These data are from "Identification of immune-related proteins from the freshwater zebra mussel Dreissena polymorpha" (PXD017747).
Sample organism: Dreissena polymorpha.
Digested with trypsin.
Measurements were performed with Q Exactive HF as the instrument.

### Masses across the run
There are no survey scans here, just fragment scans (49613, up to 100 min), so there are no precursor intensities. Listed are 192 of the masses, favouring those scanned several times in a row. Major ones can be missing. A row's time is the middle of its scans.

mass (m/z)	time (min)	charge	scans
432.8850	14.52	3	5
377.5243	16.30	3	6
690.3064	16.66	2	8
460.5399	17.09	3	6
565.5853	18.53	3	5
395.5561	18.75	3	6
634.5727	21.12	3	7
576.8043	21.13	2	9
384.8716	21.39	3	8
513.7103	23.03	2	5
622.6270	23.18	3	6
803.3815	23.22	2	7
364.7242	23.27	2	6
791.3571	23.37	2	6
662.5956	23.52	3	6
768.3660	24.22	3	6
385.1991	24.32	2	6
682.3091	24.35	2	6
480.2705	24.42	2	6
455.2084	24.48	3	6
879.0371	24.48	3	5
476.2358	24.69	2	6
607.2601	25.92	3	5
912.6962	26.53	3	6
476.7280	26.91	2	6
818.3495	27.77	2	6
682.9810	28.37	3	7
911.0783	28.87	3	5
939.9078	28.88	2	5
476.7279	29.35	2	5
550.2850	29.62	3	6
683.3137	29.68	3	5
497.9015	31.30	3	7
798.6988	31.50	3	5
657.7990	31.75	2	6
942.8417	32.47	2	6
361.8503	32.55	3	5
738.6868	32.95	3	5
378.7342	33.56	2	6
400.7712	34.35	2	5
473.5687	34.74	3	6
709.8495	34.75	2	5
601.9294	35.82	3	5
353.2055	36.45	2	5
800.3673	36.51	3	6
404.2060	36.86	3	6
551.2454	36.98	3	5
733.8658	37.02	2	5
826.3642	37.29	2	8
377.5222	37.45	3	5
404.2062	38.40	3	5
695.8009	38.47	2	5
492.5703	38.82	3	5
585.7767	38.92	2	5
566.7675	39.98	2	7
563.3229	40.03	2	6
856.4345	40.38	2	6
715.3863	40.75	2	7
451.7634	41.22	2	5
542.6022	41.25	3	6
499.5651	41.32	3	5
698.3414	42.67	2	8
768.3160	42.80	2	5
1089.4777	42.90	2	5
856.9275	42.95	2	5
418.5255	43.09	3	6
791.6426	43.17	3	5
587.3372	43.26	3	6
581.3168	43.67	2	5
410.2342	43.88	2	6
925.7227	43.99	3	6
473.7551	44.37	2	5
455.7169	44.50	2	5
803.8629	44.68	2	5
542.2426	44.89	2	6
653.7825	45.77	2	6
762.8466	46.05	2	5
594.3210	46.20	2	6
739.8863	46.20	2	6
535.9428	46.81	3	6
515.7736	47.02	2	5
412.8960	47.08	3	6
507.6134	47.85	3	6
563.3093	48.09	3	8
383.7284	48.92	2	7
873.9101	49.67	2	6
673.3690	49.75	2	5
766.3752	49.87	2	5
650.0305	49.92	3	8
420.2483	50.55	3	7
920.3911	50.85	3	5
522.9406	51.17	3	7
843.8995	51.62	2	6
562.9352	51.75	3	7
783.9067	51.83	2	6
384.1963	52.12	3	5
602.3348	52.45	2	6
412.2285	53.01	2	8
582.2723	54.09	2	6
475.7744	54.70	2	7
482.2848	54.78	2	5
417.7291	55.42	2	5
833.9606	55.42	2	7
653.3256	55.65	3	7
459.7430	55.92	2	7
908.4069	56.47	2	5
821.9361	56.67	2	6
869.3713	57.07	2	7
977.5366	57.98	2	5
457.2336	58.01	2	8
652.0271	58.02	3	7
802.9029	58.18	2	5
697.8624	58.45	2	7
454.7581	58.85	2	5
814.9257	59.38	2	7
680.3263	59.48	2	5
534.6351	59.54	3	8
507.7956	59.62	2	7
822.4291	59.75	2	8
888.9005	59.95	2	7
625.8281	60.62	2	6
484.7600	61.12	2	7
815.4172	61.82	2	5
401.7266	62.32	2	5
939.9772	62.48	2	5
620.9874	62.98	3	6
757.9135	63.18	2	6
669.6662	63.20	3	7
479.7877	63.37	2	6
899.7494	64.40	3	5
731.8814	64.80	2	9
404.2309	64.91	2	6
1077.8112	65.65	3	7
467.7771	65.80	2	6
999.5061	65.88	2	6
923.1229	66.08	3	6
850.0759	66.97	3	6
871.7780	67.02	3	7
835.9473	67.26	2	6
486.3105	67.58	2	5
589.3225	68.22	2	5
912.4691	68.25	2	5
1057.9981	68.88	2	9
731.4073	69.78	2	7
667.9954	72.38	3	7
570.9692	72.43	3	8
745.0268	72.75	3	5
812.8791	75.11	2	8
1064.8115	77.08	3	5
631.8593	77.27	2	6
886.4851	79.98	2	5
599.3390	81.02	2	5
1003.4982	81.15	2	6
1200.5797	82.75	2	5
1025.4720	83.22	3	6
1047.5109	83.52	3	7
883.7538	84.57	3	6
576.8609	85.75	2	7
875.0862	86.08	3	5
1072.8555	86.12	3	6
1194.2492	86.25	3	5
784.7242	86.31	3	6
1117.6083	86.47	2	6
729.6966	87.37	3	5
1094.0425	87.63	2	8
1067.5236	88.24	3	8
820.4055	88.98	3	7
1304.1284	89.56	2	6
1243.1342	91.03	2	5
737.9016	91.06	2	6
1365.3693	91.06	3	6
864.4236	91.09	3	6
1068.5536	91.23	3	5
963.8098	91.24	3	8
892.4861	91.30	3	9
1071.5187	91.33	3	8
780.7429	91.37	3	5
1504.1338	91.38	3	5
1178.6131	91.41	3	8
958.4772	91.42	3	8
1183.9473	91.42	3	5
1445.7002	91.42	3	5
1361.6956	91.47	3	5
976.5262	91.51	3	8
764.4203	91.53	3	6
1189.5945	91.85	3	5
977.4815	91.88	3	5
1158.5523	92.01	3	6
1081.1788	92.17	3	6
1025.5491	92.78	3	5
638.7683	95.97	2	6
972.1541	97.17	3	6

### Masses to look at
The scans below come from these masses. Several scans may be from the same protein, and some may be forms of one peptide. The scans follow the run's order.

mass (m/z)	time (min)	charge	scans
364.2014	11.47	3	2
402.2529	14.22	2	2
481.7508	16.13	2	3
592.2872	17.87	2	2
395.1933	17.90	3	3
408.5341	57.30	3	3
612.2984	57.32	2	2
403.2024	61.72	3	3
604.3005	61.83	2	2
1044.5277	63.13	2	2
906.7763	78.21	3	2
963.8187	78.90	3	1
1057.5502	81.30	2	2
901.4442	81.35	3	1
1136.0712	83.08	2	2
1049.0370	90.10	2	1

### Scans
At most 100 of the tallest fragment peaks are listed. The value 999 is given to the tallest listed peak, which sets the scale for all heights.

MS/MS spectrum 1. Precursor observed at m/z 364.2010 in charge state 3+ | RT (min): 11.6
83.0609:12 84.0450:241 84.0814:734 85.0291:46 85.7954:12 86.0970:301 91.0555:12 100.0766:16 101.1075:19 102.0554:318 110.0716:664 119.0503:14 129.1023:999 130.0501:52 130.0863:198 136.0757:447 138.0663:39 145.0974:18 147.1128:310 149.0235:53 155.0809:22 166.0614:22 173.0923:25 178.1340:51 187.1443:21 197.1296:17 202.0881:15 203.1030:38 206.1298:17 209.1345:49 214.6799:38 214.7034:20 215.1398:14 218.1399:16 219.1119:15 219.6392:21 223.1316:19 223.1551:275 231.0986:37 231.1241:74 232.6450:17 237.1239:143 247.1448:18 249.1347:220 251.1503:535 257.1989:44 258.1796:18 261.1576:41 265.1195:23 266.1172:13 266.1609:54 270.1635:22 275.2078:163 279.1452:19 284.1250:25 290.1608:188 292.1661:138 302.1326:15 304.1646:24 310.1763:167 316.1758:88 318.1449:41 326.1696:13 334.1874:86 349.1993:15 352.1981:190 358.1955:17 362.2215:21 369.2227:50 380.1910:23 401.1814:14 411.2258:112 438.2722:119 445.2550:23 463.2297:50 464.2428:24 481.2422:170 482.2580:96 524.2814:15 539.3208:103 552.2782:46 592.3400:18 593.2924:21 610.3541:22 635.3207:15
Explained peaks:
147.1128	y1 +K
275.2078	y2 +K
438.2722	y3 +Y
219.6392	y3++
539.3208	y4 +T
270.1635	y4++
610.3541	y5 +A
251.1503	b2 +HL
352.1981	b3 +T
481.2422	b4 +E
552.2782	b5 +A
129.1023	y1-H2O
130.0863	y1-NH3
257.1989	y2-H2O
258.1796	y2-NH3
261.1576	y4-H2O++
592.3400	y5-H2O
334.1874	b3-H2O
463.2297	b4-H2O
635.3207	b6-H2O
223.1551	a2
524.2814	a5
358.1955	p-H2O+++
145.0974	int(AT-CO)
155.0809	int(AT-H2O)
173.0923	int(AT)
187.1443	int(LT-CO)
197.1296	int(LT-H2O)
203.1030	int(TE-CO)
215.1398	int(LT)
231.0986	int(TE)
237.1239	int(TY-CO)
265.1195	int(TY)
284.1250	int(TEA-H2O)
292.1661	int(YK)
302.1326	int(TEA)
84.0450	imm. E-H2O
84.0814	imm. K-NH3
86.0970	imm. L/I
101.1075	imm. K
102.0554	imm. E
110.0716	imm. H
136.0757	imm. Y
Rank 1: HLTEATYKK (confidence 0.99)

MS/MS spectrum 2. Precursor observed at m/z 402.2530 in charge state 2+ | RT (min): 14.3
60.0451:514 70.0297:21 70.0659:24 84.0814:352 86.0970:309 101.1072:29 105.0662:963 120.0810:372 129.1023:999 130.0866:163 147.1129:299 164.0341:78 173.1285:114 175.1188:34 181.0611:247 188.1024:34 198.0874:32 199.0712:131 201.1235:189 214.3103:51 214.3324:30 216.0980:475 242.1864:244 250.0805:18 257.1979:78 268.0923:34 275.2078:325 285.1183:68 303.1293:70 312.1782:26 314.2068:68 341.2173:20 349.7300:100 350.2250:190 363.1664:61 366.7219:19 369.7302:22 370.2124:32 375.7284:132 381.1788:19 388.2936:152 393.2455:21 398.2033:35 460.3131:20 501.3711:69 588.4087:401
Explained peaks:
147.1129	y1 +K
275.2078	y2 +K
388.2936	y3 +L
501.3711	y4 +L
588.4087	y5 +S
216.0980	b2 +SQ
303.1293	b3 +S
129.1023	y1-H2O
130.0866	y1-NH3
257.1979	y2-H2O
349.7300	y6-H2O++
350.2250	y6-NH3++
198.0874	b2-H2O
199.0712	b2-NH3
285.1183	b3-H2O
398.2033	b4-H2O
60.0451	a1
188.1024	a2
393.2455	p-H2O++
173.1285	int(SL-CO)
201.1235	int(SL)
242.1864	int(LK)
314.2068	int(SLL)
84.0814	imm. K-NH3
86.0970	imm. L/I
101.1072	imm. K
Rank 1: SQSLLKK (confidence 0.85) / another sequence or form (confidence 0.15)

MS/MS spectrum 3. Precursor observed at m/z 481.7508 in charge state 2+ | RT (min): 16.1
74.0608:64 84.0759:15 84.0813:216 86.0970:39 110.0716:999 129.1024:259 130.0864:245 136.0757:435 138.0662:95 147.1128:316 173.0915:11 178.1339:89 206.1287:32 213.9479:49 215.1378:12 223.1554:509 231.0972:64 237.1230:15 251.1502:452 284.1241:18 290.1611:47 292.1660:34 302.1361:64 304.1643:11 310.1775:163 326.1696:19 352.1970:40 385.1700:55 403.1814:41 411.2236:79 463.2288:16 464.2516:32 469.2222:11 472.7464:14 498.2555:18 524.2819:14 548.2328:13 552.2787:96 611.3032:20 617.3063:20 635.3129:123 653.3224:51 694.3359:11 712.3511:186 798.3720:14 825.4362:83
Relative to scan 1, this peptide measures about 128.09 Da lighter. Shared peaks include that scan's b2, b3, b5 and y1. Shifted by that mass: that scan's y3 to 310.1775 (y2 here), y4 to 411.2236 (y3 here).
Explained peaks:
147.1128	y1 +K
310.1775	y2 +Y
411.2236	y3 +T
611.3032	y5 +EA
712.3511	y6 +T
825.4362	y7 +L
251.1502	b2 +HL
352.1970	b3 +T
552.2787	b5 +EA
653.3224	b6 +T
129.1024	y1-H2O
130.0864	y1-NH3
292.1660	y2-H2O
464.2516	y4-H2O
694.3359	y6-H2O
463.2288	b4-H2O
635.3129	b6-H2O
798.3720	b7-H2O
223.1554	a2
524.2819	a5
472.7464	p-H2O++
173.0915	int(AT)
215.1378	int(LT)
231.0972	int(TE)
284.1241	int(TEA-H2O)
302.1361	int(TEA)
403.1814	int(TEAT)
74.0608	imm. T
84.0813	imm. K-NH3
86.0970	imm. L/I
110.0716	imm. H
136.0757	imm. Y
Rank 1: HLTEATYK (confidence 0.99)

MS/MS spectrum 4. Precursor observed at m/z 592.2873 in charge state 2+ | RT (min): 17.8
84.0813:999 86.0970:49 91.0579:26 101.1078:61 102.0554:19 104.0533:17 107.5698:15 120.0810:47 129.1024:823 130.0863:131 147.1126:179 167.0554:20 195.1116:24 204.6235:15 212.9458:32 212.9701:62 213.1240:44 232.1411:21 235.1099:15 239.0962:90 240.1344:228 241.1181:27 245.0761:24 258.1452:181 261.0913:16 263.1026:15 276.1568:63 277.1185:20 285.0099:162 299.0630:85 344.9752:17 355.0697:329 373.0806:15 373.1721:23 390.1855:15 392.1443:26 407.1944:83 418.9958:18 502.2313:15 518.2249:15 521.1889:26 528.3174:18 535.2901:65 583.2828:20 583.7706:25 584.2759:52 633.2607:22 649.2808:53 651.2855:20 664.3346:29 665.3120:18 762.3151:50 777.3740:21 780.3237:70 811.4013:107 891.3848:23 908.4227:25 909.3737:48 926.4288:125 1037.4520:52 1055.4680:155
Explained peaks:
147.1126	y1 +K
276.1568	y2 +E
407.1944	y3 +M
535.2901	y4 +K
664.3346	y5 +E
811.4013	y6 +F
926.4288	y7 +D
1055.4680	y8 +E
258.1452	b2 +KE
373.1721	b3 +D
649.2808	b5 +FE
777.3740	b6 +K
908.4227	b7 +M
1037.4520	b8 +E
129.1024	y1-H2O
130.0863	y1-NH3
240.1344	b2-H2O
241.1181	b2-NH3
502.2313	b4-H2O
891.3848	b7-NH3
101.1078	a1
583.2828	p-H2O++
583.7706	p-NH3++
392.1443	int(EDF)
518.2249	int(EKME)
521.1889	int(EDFE)
84.0813	imm. K-NH3
102.0554	imm. E
104.0533	imm. M
120.0810	imm. F
Rank 1: KEDFEKMEK (confidence 0.99)

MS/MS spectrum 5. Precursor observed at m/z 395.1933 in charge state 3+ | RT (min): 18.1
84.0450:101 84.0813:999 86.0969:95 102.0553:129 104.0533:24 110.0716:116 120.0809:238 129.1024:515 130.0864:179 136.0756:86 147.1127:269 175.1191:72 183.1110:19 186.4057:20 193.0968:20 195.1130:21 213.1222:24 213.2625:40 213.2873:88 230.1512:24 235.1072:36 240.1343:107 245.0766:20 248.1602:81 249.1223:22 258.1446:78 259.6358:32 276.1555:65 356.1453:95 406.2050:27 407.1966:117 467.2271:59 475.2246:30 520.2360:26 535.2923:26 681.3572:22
Same neutral mass as scan 4, at another charge and at about the same time. The peaks in common include scan 4's b2, y1, y2, y3 and y4.
Explained peaks:
147.1127	y1 +K
276.1555	y2 +E
407.1966	y3 +M
535.2923	y4 +K
406.2050	y6++ +FE
258.1446	b2 +KE
520.2360	b4 +DF
129.1024	y1-H2O
130.0864	y1-NH3
259.6358	y4-NH3++
240.1343	b2-H2O
356.1453	b3-NH3
230.1512	a2
84.0450	imm. E-H2O
84.0813	imm. K-NH3
102.0553	imm. E
104.0533	imm. M
120.0809	imm. F
Rank 1: KEDFEKMEK (confidence 0.99)

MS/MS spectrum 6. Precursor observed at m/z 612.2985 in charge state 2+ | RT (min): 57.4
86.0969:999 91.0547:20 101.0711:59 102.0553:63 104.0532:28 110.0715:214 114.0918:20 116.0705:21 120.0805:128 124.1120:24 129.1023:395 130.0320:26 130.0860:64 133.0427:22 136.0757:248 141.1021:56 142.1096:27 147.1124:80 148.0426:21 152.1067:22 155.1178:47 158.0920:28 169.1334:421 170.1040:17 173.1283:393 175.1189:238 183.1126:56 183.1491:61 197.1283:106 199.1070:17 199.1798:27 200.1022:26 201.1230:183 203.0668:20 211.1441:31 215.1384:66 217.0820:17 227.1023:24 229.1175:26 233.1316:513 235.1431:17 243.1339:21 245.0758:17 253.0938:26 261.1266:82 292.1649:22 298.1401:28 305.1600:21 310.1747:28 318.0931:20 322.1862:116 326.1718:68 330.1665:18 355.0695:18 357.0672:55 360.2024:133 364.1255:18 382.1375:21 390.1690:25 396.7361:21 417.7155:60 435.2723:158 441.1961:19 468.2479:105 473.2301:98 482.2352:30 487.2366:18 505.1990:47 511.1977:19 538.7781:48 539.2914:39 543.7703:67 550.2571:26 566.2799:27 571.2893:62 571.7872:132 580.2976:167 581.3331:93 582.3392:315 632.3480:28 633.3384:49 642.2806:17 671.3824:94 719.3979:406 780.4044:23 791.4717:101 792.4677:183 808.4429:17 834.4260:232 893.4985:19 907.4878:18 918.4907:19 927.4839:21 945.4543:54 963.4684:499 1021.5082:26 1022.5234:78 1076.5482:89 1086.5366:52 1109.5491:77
Explained peaks:
175.1189	y1 +R
322.1862	y2 +F
435.2723	y3 +L
582.3392	y4 +F
719.3979	y5 +H
360.2024	y5++
834.4260	y6 +D
417.7155	y6++
963.4684	y7 +E
482.2352	y7++
1076.5482	y8 +I
538.7781	y8++
261.1266	b2 +M(ox)I
390.1690	b3 +E
505.1990	b4 +D
158.0920	y1-NH3
305.1600	y2-NH3
945.4543	y7-H2O
473.2301	y7-H2O++
197.1283	b2-CH4SO
326.1718	b3-CH4SO
441.1961	b4-CH4SO
233.1316	a2
580.2976	p-CH4SO++
215.1384	int(IE-CO)
217.0820	int(ED-CO)
243.1339	int(IE)
245.0758	int(ED)
253.0938	int(DH)
364.1255	int(EDH-H2O)
382.1375	int(EDH)
86.0969	imm. L/I
102.0553	imm. E
104.0532	imm. M
110.0715	imm. H
120.0805	imm. F
Rank 1: M(ox)IEDHFLFR (confidence 0.99)

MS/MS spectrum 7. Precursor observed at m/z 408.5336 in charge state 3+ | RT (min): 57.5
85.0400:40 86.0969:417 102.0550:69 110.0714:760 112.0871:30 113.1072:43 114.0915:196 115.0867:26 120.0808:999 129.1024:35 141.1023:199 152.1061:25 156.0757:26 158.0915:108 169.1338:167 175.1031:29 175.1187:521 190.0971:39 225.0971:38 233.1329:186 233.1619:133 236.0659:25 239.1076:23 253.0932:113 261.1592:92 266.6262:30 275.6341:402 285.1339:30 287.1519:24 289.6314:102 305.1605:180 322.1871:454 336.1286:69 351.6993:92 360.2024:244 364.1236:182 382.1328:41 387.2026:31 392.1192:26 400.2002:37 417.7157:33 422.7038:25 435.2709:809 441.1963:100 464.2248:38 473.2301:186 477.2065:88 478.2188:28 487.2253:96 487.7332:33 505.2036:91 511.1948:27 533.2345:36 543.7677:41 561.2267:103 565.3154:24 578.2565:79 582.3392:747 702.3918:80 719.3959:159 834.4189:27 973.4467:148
The same neutral mass as scan 6, in a different charge state and at about the same time. Shared peaks include scan 6's y1, y2, y3, y4, y5, y5++, y6 and y6++.
Explained peaks:
175.1187	y1 +R
322.1871	y2 +F
435.2709	y3 +L
582.3392	y4 +F
719.3959	y5 +H
360.2024	y5++
834.4189	y6 +D
417.7157	y6++
158.0915	y1-NH3
305.1605	y2-NH3
565.3154	y4-NH3
473.2301	y7-H2O++
441.1963	b4-CH4SO
578.2565	b5-CH4SO
233.1329	a2
387.2026	p-CH4SO+++
225.0971	int(DH-CO)
253.0932	int(DH)
261.1592	int(FL)
285.1339	int(HF)
364.1236	int(EDH-H2O)
382.1328	int(EDH)
86.0969	imm. L/I
102.0550	imm. E
110.0714	imm. H
112.0871	imm. R-NH3
120.0808	imm. F
Rank 1: M(ox)IEDHFLFR (confidence 0.99)

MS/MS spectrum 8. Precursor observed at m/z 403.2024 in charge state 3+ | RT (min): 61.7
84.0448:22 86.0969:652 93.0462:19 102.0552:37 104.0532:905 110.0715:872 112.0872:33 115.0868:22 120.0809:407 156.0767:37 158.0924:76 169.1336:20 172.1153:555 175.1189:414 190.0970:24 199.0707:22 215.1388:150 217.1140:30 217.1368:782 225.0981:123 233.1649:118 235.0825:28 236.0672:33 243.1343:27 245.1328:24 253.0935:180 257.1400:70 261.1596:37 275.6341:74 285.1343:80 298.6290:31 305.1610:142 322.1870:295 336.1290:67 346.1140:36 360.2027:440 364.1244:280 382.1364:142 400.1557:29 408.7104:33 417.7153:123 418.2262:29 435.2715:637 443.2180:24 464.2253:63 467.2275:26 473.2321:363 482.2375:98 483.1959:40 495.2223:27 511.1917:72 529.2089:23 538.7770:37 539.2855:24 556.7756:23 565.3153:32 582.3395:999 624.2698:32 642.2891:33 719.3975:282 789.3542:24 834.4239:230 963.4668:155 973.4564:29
Relative to scan 7, the neutral mass is about 15.99 Da lighter. Shared peaks include scan 7's y1, y2, y3, y4, y5, y5++, y6 and y6++.
Explained peaks:
175.1189	y1 +R
322.1870	y2 +F
435.2715	y3 +L
582.3395	y4 +F
719.3975	y5 +H
360.2027	y5++
834.4239	y6 +D
417.7153	y6++
963.4668	y7 +E
482.2375	y7++
538.7770	y8++ +I
245.1328	b2 +MI
158.0924	y1-NH3
305.1610	y2-NH3
565.3153	y4-NH3
408.7104	y6-H2O++
473.2321	y7-H2O++
217.1368	a2
215.1388	int(IE-CO)
225.0981	int(DH-CO)
233.1649	int(FL-CO)
243.1343	int(IE)
253.0935	int(DH)
257.1400	int(HF-CO)
261.1596	int(FL)
285.1343	int(HF)
364.1244	int(EDH-H2O)
382.1364	int(EDH)
495.2223	int(IEDH)
84.0448	imm. E-H2O
86.0969	imm. L/I
102.0552	imm. E
104.0532	imm. M
110.0715	imm. H
112.0872	imm. R-NH3
120.0809	imm. F
Rank 1: MIEDHFLFR (confidence 0.99)

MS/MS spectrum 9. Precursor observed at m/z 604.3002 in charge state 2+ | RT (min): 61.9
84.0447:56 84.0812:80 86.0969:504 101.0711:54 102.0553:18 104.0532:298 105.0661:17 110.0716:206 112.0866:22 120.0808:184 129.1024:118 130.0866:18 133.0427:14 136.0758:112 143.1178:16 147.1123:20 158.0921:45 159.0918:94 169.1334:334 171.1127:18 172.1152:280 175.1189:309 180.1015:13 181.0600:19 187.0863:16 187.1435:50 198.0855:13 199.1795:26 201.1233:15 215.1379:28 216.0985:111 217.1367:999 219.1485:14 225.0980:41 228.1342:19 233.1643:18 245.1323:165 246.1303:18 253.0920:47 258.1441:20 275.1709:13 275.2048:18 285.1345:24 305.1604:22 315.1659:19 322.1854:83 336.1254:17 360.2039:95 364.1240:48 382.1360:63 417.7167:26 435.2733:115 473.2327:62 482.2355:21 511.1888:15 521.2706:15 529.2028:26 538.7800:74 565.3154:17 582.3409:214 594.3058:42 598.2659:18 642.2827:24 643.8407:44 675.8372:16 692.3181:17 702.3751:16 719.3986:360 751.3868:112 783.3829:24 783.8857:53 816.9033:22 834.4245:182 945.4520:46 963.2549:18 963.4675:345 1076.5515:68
Same neutral mass as scan 8, at another charge and at about the same time. Shared peaks include that scan's y4, y5, y5++, y6, y6++, y7, y7++ and y8++.
Explained peaks:
175.1189	y1 +R
322.1854	y2 +F
435.2733	y3 +L
582.3409	y4 +F
719.3986	y5 +H
360.2039	y5++
834.4245	y6 +D
417.7167	y6++
963.4675	y7 +E
482.2355	y7++
1076.5515	y8 +I
538.7800	y8++
245.1323	b2 +MI
158.0921	y1-NH3
305.1604	y2-NH3
565.3154	y4-NH3
702.3751	y5-NH3
945.4520	y7-H2O
473.2327	y7-H2O++
217.1367	a2
225.0980	int(DH-CO)
253.0920	int(DH)
285.1345	int(HF)
364.1240	int(EDH-H2O)
382.1360	int(EDH)
529.2028	int(EDHF)
84.0447	imm. E-H2O
86.0969	imm. L/I
102.0553	imm. E
104.0532	imm. M
110.0716	imm. H
112.0866	imm. R-NH3
120.0808	imm. F
Rank 1: MIEDHFLFR (confidence 0.99)

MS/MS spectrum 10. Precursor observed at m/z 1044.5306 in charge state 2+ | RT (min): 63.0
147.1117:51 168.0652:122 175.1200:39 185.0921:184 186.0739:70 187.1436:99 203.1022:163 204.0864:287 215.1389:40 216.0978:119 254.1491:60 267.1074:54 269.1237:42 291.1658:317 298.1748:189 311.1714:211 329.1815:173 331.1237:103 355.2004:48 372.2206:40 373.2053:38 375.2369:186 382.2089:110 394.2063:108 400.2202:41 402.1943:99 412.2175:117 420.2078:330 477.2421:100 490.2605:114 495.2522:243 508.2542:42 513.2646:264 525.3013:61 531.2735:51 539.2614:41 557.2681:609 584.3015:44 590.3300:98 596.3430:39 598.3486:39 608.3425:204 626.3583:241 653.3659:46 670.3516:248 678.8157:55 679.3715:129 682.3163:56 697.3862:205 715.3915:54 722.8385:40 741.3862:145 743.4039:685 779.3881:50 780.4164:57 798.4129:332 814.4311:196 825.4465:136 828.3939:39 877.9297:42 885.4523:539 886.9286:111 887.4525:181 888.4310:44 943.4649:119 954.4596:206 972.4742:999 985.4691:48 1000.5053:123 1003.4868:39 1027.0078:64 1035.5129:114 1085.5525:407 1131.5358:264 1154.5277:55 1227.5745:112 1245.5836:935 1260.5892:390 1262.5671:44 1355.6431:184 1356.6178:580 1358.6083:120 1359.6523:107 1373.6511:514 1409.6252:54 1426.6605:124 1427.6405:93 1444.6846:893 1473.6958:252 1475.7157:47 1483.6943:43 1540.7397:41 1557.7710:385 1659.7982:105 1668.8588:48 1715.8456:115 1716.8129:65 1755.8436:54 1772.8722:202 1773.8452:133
Explained peaks:
147.1117	y1 +K
291.1658	y3 +GS
420.2078	y4 +E
557.2681	y5 +H
670.3516	y6 +L
741.3862	y7 +A
798.4129	y8 +G
885.4523	y9 +S
972.4742	y10 +S
1085.5525	y11 +I
1245.5836	y12 +C(cam)
1373.6511	y13 +Q
1444.6846	y14 +A
722.8385	y14++
1557.7710	y15 +L
779.3881	y15++
1715.8456	y17 +GT
1772.8722	y18 +G
886.9286	y18++
943.4649	y19++ +L
203.1022	b2 +TT
373.2053	b4 +LG
531.2735	b6 +GT
715.3915	b8 +LA
1003.4868	b10 +QC(cam)
1668.8588	b17
402.1943	y4-H2O
539.2614	y5-H2O
954.4596	y10-H2O
1227.5745	y12-H2O
1355.6431	y13-H2O
1356.6178	y13-NH3
678.8157	y13-NH3++
1426.6605	y14-H2O
1427.6405	y14-NH3
1540.7397	y15-NH3
1755.8436	y18-NH3
877.9297	y18-H2O++
185.0921	b2-H2O
298.1748	b3-H2O
355.2004	b4-H2O
412.2175	b5-H2O
513.2646	b6-H2O
626.3583	b7-H2O
697.3862	b8-H2O
825.4465	b9-H2O
985.4691	b10-H2O
1035.5129	p-H2O++
187.1436	int(TL-CO)
215.1389	int(TL)
216.0978	int(GGT)
267.1074	int(HE)
329.1815	int(TLGG)
Rank 1: TTLGGTLAQC(cam)ISSGALHEGSK (confidence 0.90)

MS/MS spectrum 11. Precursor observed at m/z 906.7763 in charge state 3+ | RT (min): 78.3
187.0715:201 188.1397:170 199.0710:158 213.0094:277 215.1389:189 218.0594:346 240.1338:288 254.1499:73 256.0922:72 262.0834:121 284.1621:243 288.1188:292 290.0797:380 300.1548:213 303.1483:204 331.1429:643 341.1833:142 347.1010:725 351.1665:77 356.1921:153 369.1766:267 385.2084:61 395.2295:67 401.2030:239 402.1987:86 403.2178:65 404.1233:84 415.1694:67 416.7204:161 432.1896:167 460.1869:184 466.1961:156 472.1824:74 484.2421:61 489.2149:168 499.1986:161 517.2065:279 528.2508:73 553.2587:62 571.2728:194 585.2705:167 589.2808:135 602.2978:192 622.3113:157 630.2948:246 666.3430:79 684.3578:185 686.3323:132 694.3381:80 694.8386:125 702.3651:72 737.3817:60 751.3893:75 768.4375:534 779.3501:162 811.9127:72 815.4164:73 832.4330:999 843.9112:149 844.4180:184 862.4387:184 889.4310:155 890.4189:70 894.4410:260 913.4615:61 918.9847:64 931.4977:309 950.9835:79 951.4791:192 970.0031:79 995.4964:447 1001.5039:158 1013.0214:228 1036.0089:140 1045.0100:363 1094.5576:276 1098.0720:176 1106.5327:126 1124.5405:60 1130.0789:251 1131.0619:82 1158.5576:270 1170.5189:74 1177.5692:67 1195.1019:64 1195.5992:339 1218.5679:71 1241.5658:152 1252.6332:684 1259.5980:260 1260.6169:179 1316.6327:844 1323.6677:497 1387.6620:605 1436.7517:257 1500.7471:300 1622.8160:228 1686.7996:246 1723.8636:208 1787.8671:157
Explained peaks:
466.1961	y4
832.4330	y7 +PLR
416.7204	y7++
995.4964	y8 +Y
1158.5576	y9 +Y
1259.5980	y10 +T
1316.6327	y11 +G
1387.6620	y12 +A
694.3381	y12++
1500.7471	y13 +L
1686.7996	y15 +GE
843.9112	y15++
1787.8671	y16 +T
894.4410	y16++
950.9835	y17++ +L
1001.5039	y18++ +T
1045.0100	y19++ +S
1130.0789	y21++ +GL
331.1429	b3 +LGC(cam)
460.1869	b4 +E
517.2065	b5 +G
630.2948	b6 +L
1218.5679	b12
402.1987	y4-CH4SO
768.4375	y7-CH4SO
931.4977	y8-CH4SO
1094.5576	y9-CH4SO
571.2728	y9-NH3++
1252.6332	y11-CH4SO
1323.6677	y12-CH4SO
1436.7517	y13-CH4SO
1622.8160	y15-CH4SO
811.9127	y15-CH4SO++
1723.8636	y16-CH4SO
862.4387	y16-CH4SO++
1013.0214	y19-CH4SO++
1036.0089	y19-H2O++
1098.0720	y21-CH4SO++
499.1986	b5-H2O
303.1483	a3
432.1896	a4
489.2149	a5
602.2978	a6
288.1188	int(TGE)
300.1548	int(EGL)
347.1010	int(GC(cam)E)
401.2030	int(LTGE)
403.2178	int(STLT)
404.1233	int(GC(cam)EG)
686.3323	int(PLRGM(ox)D)
694.8386	y12++ 13C
844.4180	y15++ 13C
Rank 1: LGC(cam)EGLSTLTGELAGTYYPLRGM(ox)DK (confidence 0.99)

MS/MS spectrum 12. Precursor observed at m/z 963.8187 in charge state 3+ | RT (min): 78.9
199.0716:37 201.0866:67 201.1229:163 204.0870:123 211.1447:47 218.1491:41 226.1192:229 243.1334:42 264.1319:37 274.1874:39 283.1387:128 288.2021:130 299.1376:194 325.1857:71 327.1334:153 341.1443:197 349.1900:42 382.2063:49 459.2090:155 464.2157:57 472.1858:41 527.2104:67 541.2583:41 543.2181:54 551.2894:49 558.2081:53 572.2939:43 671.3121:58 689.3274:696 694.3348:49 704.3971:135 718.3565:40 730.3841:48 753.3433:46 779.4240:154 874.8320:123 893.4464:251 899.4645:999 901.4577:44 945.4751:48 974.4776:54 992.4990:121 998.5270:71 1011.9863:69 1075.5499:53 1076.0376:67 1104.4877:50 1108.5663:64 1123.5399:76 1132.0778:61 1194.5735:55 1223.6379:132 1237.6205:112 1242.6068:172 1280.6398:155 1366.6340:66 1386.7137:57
Explained peaks:
288.2021	y2 +LR
730.3841	y6
893.4464	y7 +Y
1108.5663	y9 +SK
1237.6205	y10 +E
1366.6340	y11 +E
1075.5499	y18++
1132.0778	y19++ +L
327.1334	b2 +YY
527.2104	b4 +AE
299.1376	a2
Rank 1: YYAEVLKEVAQDLEESKYQNAELR as its M+1 isotope (confidence 0.90)

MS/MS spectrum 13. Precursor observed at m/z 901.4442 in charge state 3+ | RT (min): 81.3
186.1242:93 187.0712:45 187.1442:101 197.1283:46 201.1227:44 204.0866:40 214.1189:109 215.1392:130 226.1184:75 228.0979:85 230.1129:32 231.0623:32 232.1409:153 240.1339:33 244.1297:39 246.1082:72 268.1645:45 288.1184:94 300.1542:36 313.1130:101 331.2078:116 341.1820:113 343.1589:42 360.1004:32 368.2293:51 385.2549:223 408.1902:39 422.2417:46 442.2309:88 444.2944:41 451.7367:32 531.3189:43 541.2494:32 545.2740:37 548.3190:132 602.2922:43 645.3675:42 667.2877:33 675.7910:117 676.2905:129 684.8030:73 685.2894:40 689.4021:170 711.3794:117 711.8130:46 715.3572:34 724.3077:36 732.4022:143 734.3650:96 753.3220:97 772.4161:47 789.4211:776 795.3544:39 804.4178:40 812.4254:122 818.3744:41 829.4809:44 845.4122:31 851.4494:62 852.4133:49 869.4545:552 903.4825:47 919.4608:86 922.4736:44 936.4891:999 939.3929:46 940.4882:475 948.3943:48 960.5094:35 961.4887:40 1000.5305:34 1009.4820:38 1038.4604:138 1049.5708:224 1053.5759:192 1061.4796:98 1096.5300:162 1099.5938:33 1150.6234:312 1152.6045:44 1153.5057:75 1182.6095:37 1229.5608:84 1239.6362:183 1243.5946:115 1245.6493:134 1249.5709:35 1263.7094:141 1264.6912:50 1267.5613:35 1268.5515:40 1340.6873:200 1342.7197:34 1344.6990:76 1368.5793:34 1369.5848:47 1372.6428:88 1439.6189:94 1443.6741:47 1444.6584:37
Explained peaks:
385.2549	y3 +PLR
548.3190	y4 +Y
711.3794	y5 +Y
812.4254	y6 +T
869.4545	y7 +G
940.4882	y8 +A
1053.5759	y9 +L
1182.6095	y10 +E
1239.6362	y11 +G
1340.6873	y12 +T
545.2740	b4
602.2922	b5 +G
948.3943	b8 +C(cam)EG
1061.4796	b9 +L
1249.5709	b11 +ST
368.2293	y3-NH3
851.4494	y7-H2O
852.4133	y7-NH3
922.4736	y8-H2O
230.1129	int(AGT)
288.1184	int(TGE)
300.1542	int(EGL)
Rank 1: MEK(carb)LGC(cam)EGLSTLTGELAGTYYPLR (confidence 0.80) / (carb)-MEKLGC(cam)EGLSTLTGELAGTYYPLR (confidence 0.10)

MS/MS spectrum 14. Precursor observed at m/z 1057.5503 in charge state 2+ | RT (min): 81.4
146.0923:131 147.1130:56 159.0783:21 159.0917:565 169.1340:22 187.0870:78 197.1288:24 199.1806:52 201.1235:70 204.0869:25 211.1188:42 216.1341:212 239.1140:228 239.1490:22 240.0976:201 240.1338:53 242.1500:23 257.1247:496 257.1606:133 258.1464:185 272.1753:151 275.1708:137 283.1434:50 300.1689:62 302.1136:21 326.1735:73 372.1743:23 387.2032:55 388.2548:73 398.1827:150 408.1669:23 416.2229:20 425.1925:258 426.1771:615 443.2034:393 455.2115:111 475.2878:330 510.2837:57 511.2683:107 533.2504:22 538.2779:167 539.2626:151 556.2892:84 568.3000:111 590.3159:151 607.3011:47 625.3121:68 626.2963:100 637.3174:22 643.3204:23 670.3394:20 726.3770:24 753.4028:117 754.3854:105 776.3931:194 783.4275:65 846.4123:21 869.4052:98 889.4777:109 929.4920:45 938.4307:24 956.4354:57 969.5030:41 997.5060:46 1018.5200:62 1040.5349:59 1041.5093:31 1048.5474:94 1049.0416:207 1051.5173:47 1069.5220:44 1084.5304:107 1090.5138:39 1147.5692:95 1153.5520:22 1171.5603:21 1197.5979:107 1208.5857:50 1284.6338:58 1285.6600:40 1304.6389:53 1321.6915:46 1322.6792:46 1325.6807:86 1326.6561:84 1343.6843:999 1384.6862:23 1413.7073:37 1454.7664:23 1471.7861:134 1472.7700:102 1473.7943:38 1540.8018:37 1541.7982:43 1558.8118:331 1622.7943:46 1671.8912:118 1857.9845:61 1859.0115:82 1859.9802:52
Explained peaks:
147.1130	y1 +K
275.1708	y2 +Q
388.2548	y3 +L
475.2878	y4 +S
590.3159	y5 +D
776.3931	y6 +W
889.4777	y7 +L
1018.5200	y8 +E
1147.5692	y9 +E
1343.6843	y11 +PV
1471.7861	y12 +K
1558.8118	y13 +S
1671.8912	y14 +I
1857.9845	y15 +W
929.4920	y15++
257.1247	b2 +QQ
443.2034	b3 +W
556.2892	b4 +I
643.3204	b5 +S
257.1606	y2-H2O
258.1464	y2-NH3
1325.6807	y11-H2O
1326.6561	y11-NH3
1454.7664	y12-NH3
1540.8018	y13-H2O
1541.7982	y13-NH3
239.1140	b2-H2O
240.0976	b2-NH3
425.1925	b3-H2O
426.1771	b3-NH3
538.2779	b4-H2O
539.2626	b4-NH3
625.3121	b5-H2O
626.2963	b5-NH3
753.4028	b6-H2O
754.3854	b6-NH3
1208.5857	b10-NH3
1321.6915	b11-NH3
1622.7943	b13-NH3
1048.5474	p-H2O++
1049.0416	p-NH3++
169.1340	int(PV-CO)
197.1288	int(PV)
201.1235	int(IS)
216.1341	int(SK)
242.1500	int(LQ)
272.1753	int(WI-CO)
300.1689	int(WI)
302.1136	int(WD)
326.1735	int(PVE)
372.1743	int(EEL)
387.2032	int(WIS)
455.2115	int(PVEE)
568.3000	int(PVEEL)
159.0917	imm. W
Rank 1: QQWISKPVEELWDSLQK (confidence 0.99)

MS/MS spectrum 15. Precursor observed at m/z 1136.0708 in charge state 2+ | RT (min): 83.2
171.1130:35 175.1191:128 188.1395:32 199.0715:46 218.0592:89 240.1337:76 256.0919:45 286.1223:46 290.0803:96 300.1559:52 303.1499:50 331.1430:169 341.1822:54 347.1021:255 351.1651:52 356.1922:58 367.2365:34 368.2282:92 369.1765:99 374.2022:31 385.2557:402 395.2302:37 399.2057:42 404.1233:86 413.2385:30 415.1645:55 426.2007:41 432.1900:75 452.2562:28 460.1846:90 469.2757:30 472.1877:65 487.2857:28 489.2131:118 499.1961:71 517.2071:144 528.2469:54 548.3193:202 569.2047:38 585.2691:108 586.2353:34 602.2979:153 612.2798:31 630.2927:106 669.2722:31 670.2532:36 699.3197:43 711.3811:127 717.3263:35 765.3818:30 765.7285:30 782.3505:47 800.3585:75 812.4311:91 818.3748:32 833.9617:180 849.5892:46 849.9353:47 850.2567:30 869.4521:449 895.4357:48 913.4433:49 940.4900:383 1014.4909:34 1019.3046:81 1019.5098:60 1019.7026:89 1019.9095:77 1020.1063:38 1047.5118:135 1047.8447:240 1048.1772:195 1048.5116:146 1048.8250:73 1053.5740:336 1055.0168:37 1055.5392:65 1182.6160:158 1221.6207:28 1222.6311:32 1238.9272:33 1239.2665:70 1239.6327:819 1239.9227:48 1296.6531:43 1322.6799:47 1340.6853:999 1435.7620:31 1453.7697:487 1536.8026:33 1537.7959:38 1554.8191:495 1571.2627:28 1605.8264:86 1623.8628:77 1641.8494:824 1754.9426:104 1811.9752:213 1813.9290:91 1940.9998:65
Compared with scan 11, the neutral mass is about 447.18 Da lighter. Shared peaks include scan 11's b3, b4, b5 and b6. Moved by the same mass: scan 11's y7 to 385.2557 (y3 here), y8 to 548.3193 (y4 here), y9 to 711.3811 (y5 here), y10 to 812.4311 (y6 here), y11 to 869.4521 (y7 here).
Explained peaks:
175.1191	y1 +R
385.2557	y3 +PL
548.3193	y4 +Y
711.3811	y5 +Y
812.4311	y6 +T
869.4521	y7 +G
940.4900	y8 +A
1053.5740	y9 +L
1182.6160	y10 +E
1239.6327	y11 +G
1340.6853	y12 +T
1453.7697	y13 +L
1554.8191	y14 +T
1641.8494	y15 +S
1754.9426	y16 +L
1940.9998	y18 +EG
171.1130	b2 +LG
331.1430	b3 +C(cam)
460.1846	b4 +E
517.2071	b5 +G
630.2927	b6 +L
717.3263	b7 +S
818.3748	b8 +T
368.2282	y3-NH3
1221.6207	y11-H2O
1322.6799	y12-H2O
1435.7620	y13-H2O
1536.8026	y14-H2O
1537.7959	y14-NH3
499.1961	b5-H2O
612.2798	b6-H2O
699.3197	b7-H2O
800.3585	b8-H2O
913.4433	b9-H2O
1014.4909	b10-H2O
303.1499	a3
432.1900	a4
489.2131	a5
602.2979	a6
218.0592	int(GC(cam))
290.0803	int(C(cam)E)
300.1559	int(EGL)
347.1021	int(GC(cam)E)
404.1233	int(GC(cam)EG)
1222.6311	y11-H2O 13C
Rank 1: LGC(cam)EGLSTLTGELAGTYYPLR (confidence 0.99)

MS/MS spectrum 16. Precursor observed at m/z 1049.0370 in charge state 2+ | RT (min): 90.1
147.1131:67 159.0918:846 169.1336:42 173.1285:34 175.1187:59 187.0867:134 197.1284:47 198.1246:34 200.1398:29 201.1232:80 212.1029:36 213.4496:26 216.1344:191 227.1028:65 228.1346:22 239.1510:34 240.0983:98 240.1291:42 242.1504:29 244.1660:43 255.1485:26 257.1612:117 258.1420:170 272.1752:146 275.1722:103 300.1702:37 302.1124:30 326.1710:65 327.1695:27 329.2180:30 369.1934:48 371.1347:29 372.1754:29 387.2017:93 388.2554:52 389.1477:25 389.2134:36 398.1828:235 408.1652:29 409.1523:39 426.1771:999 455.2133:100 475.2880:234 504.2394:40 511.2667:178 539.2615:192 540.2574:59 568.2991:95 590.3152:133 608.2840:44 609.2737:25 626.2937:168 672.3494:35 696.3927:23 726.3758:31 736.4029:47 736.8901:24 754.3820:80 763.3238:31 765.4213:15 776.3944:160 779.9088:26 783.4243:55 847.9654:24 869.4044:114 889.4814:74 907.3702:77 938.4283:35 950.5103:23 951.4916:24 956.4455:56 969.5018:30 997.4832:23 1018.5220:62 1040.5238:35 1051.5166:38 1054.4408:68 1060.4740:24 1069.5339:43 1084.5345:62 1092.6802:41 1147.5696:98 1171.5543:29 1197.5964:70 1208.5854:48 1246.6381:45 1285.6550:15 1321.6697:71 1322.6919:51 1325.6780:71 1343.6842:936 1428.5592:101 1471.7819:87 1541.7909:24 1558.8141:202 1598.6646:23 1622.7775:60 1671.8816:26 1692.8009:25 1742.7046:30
Against scan 14, the neutral mass is about 17.03 Da lighter. Recurring here: that scan's y5, y6, y7, y8, y9, y11, y12 and y13. Shifted by that mass: scan 14's b2 to 240.0983, b3 to 426.1771, b4 to 539.2615, b5 to 626.2937.
Explained peaks:
147.1131	y1 +K
275.1722	y2 +Q
388.2554	y3 +L
475.2880	y4 +S
590.3152	y5 +D
776.3944	y6 +W
889.4814	y7 +L
1018.5220	y8 +E
1147.5696	y9 +E
1246.6381	y10 +V
1343.6842	y11 +P
672.3494	y11++
1471.7819	y12 +K
1558.8141	y13 +S
779.9088	y13++
240.0983	b2 +(pyro)-QQ
426.1771	b3 +W
539.2615	b4 +I
626.2937	b5 +S
754.3820	b6 +K
950.5103	b8 +PV
1208.5854	b10 +EE
1321.6697	b11 +L
1622.7775	b13 +WD
257.1612	y2-H2O
258.1420	y2-NH3
1325.6780	y11-H2O
1541.7909	y13-NH3
408.1652	b3-H2O
409.1523	b3-NH3
608.2840	b5-H2O
1692.8009	b14-NH3
212.1029	a2
398.1828	a3
511.2667	a4
1040.5238	p-NH3++
169.1336	int(PV-CO)
173.1285	int(IS-CO)
197.1284	int(PV)
198.1246	int(SK-H2O)
201.1232	int(IS)
216.1344	int(SK)
242.1504	int(LQ)
272.1752	int(WI-CO)
300.1702	int(WI)
302.1124	int(WD)
326.1710	int(PVE)
329.2180	int(ISK)
369.1934	int(WIS-H2O)
371.1347	int(WDS-H2O)
372.1754	int(EEL)
387.2017	int(WIS)
389.1477	int(WDS)
455.2133	int(PVEE)
568.2991	int(PVEEL)
159.0918	imm. W
Rank 1: (pyro)-QQWISKPVEELWDSLQK (confidence 0.99)

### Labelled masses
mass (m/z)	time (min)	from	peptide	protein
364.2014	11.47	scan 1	HLTEATYKK	Arginine kinase (A0A9D4I1A3)
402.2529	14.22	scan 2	SQSLLKK	Arginine kinase (A0A9D4I1A3)
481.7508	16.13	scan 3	HLTEATYK	Arginine kinase (A0A9D4I1A3)
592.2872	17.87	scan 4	KEDFEKMEK	Arginine kinase (A0A9D4I1A3)
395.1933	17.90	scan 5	KEDFEKMEK	Arginine kinase (A0A9D4I1A3)
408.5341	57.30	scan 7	M(ox)IEDHFLFR	Arginine kinase (A0A9D4I1A3)
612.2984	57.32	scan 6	M(ox)IEDHFLFR	Arginine kinase (A0A9D4I1A3)
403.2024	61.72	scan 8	MIEDHFLFR	Arginine kinase (A0A9D4I1A3)
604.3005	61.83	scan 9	MIEDHFLFR	Arginine kinase (A0A9D4I1A3)
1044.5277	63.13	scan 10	TTLGGTLAQC(cam)ISSGALHEGSK	Arginine kinase (A0A9D4I1A3)
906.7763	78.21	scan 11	LGC(cam)EGLSTLTGELAGTYYPLRGM(ox)DK	Arginine kinase (A0A9D4I1A3)
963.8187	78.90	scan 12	YYAEVLKEVAQDLEESKYQNAELR as its M+1 isotope	AMP deaminase (A0A9D3YM92)
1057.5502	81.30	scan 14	QQWISKPVEELWDSLQK	Arginine kinase (A0A9D4I1A3)
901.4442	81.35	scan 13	MEK(carb)LGC(cam)EGLSTLTGELAGTYYPLR (site uncertain)	Arginine kinase (A0A9D4I1A3)
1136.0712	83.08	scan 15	LGC(cam)EGLSTLTGELAGTYYPLR	Arginine kinase (A0A9D4I1A3)
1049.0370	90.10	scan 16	(pyro)-QQWISKPVEELWDSLQK	Arginine kinase (A0A9D4I1A3)

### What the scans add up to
- Scans 1, 2, 3, 4, 5, 6, 7, 8, 9, 10, 11, 13, 14, 15 and 16: 10 peptides of Arginine kinase (DPMN_045310, A0A9D4I1A3). These scans cover residues 51-67, 70-85, 91-111, 195-228 and 234-242 of its 765 residues.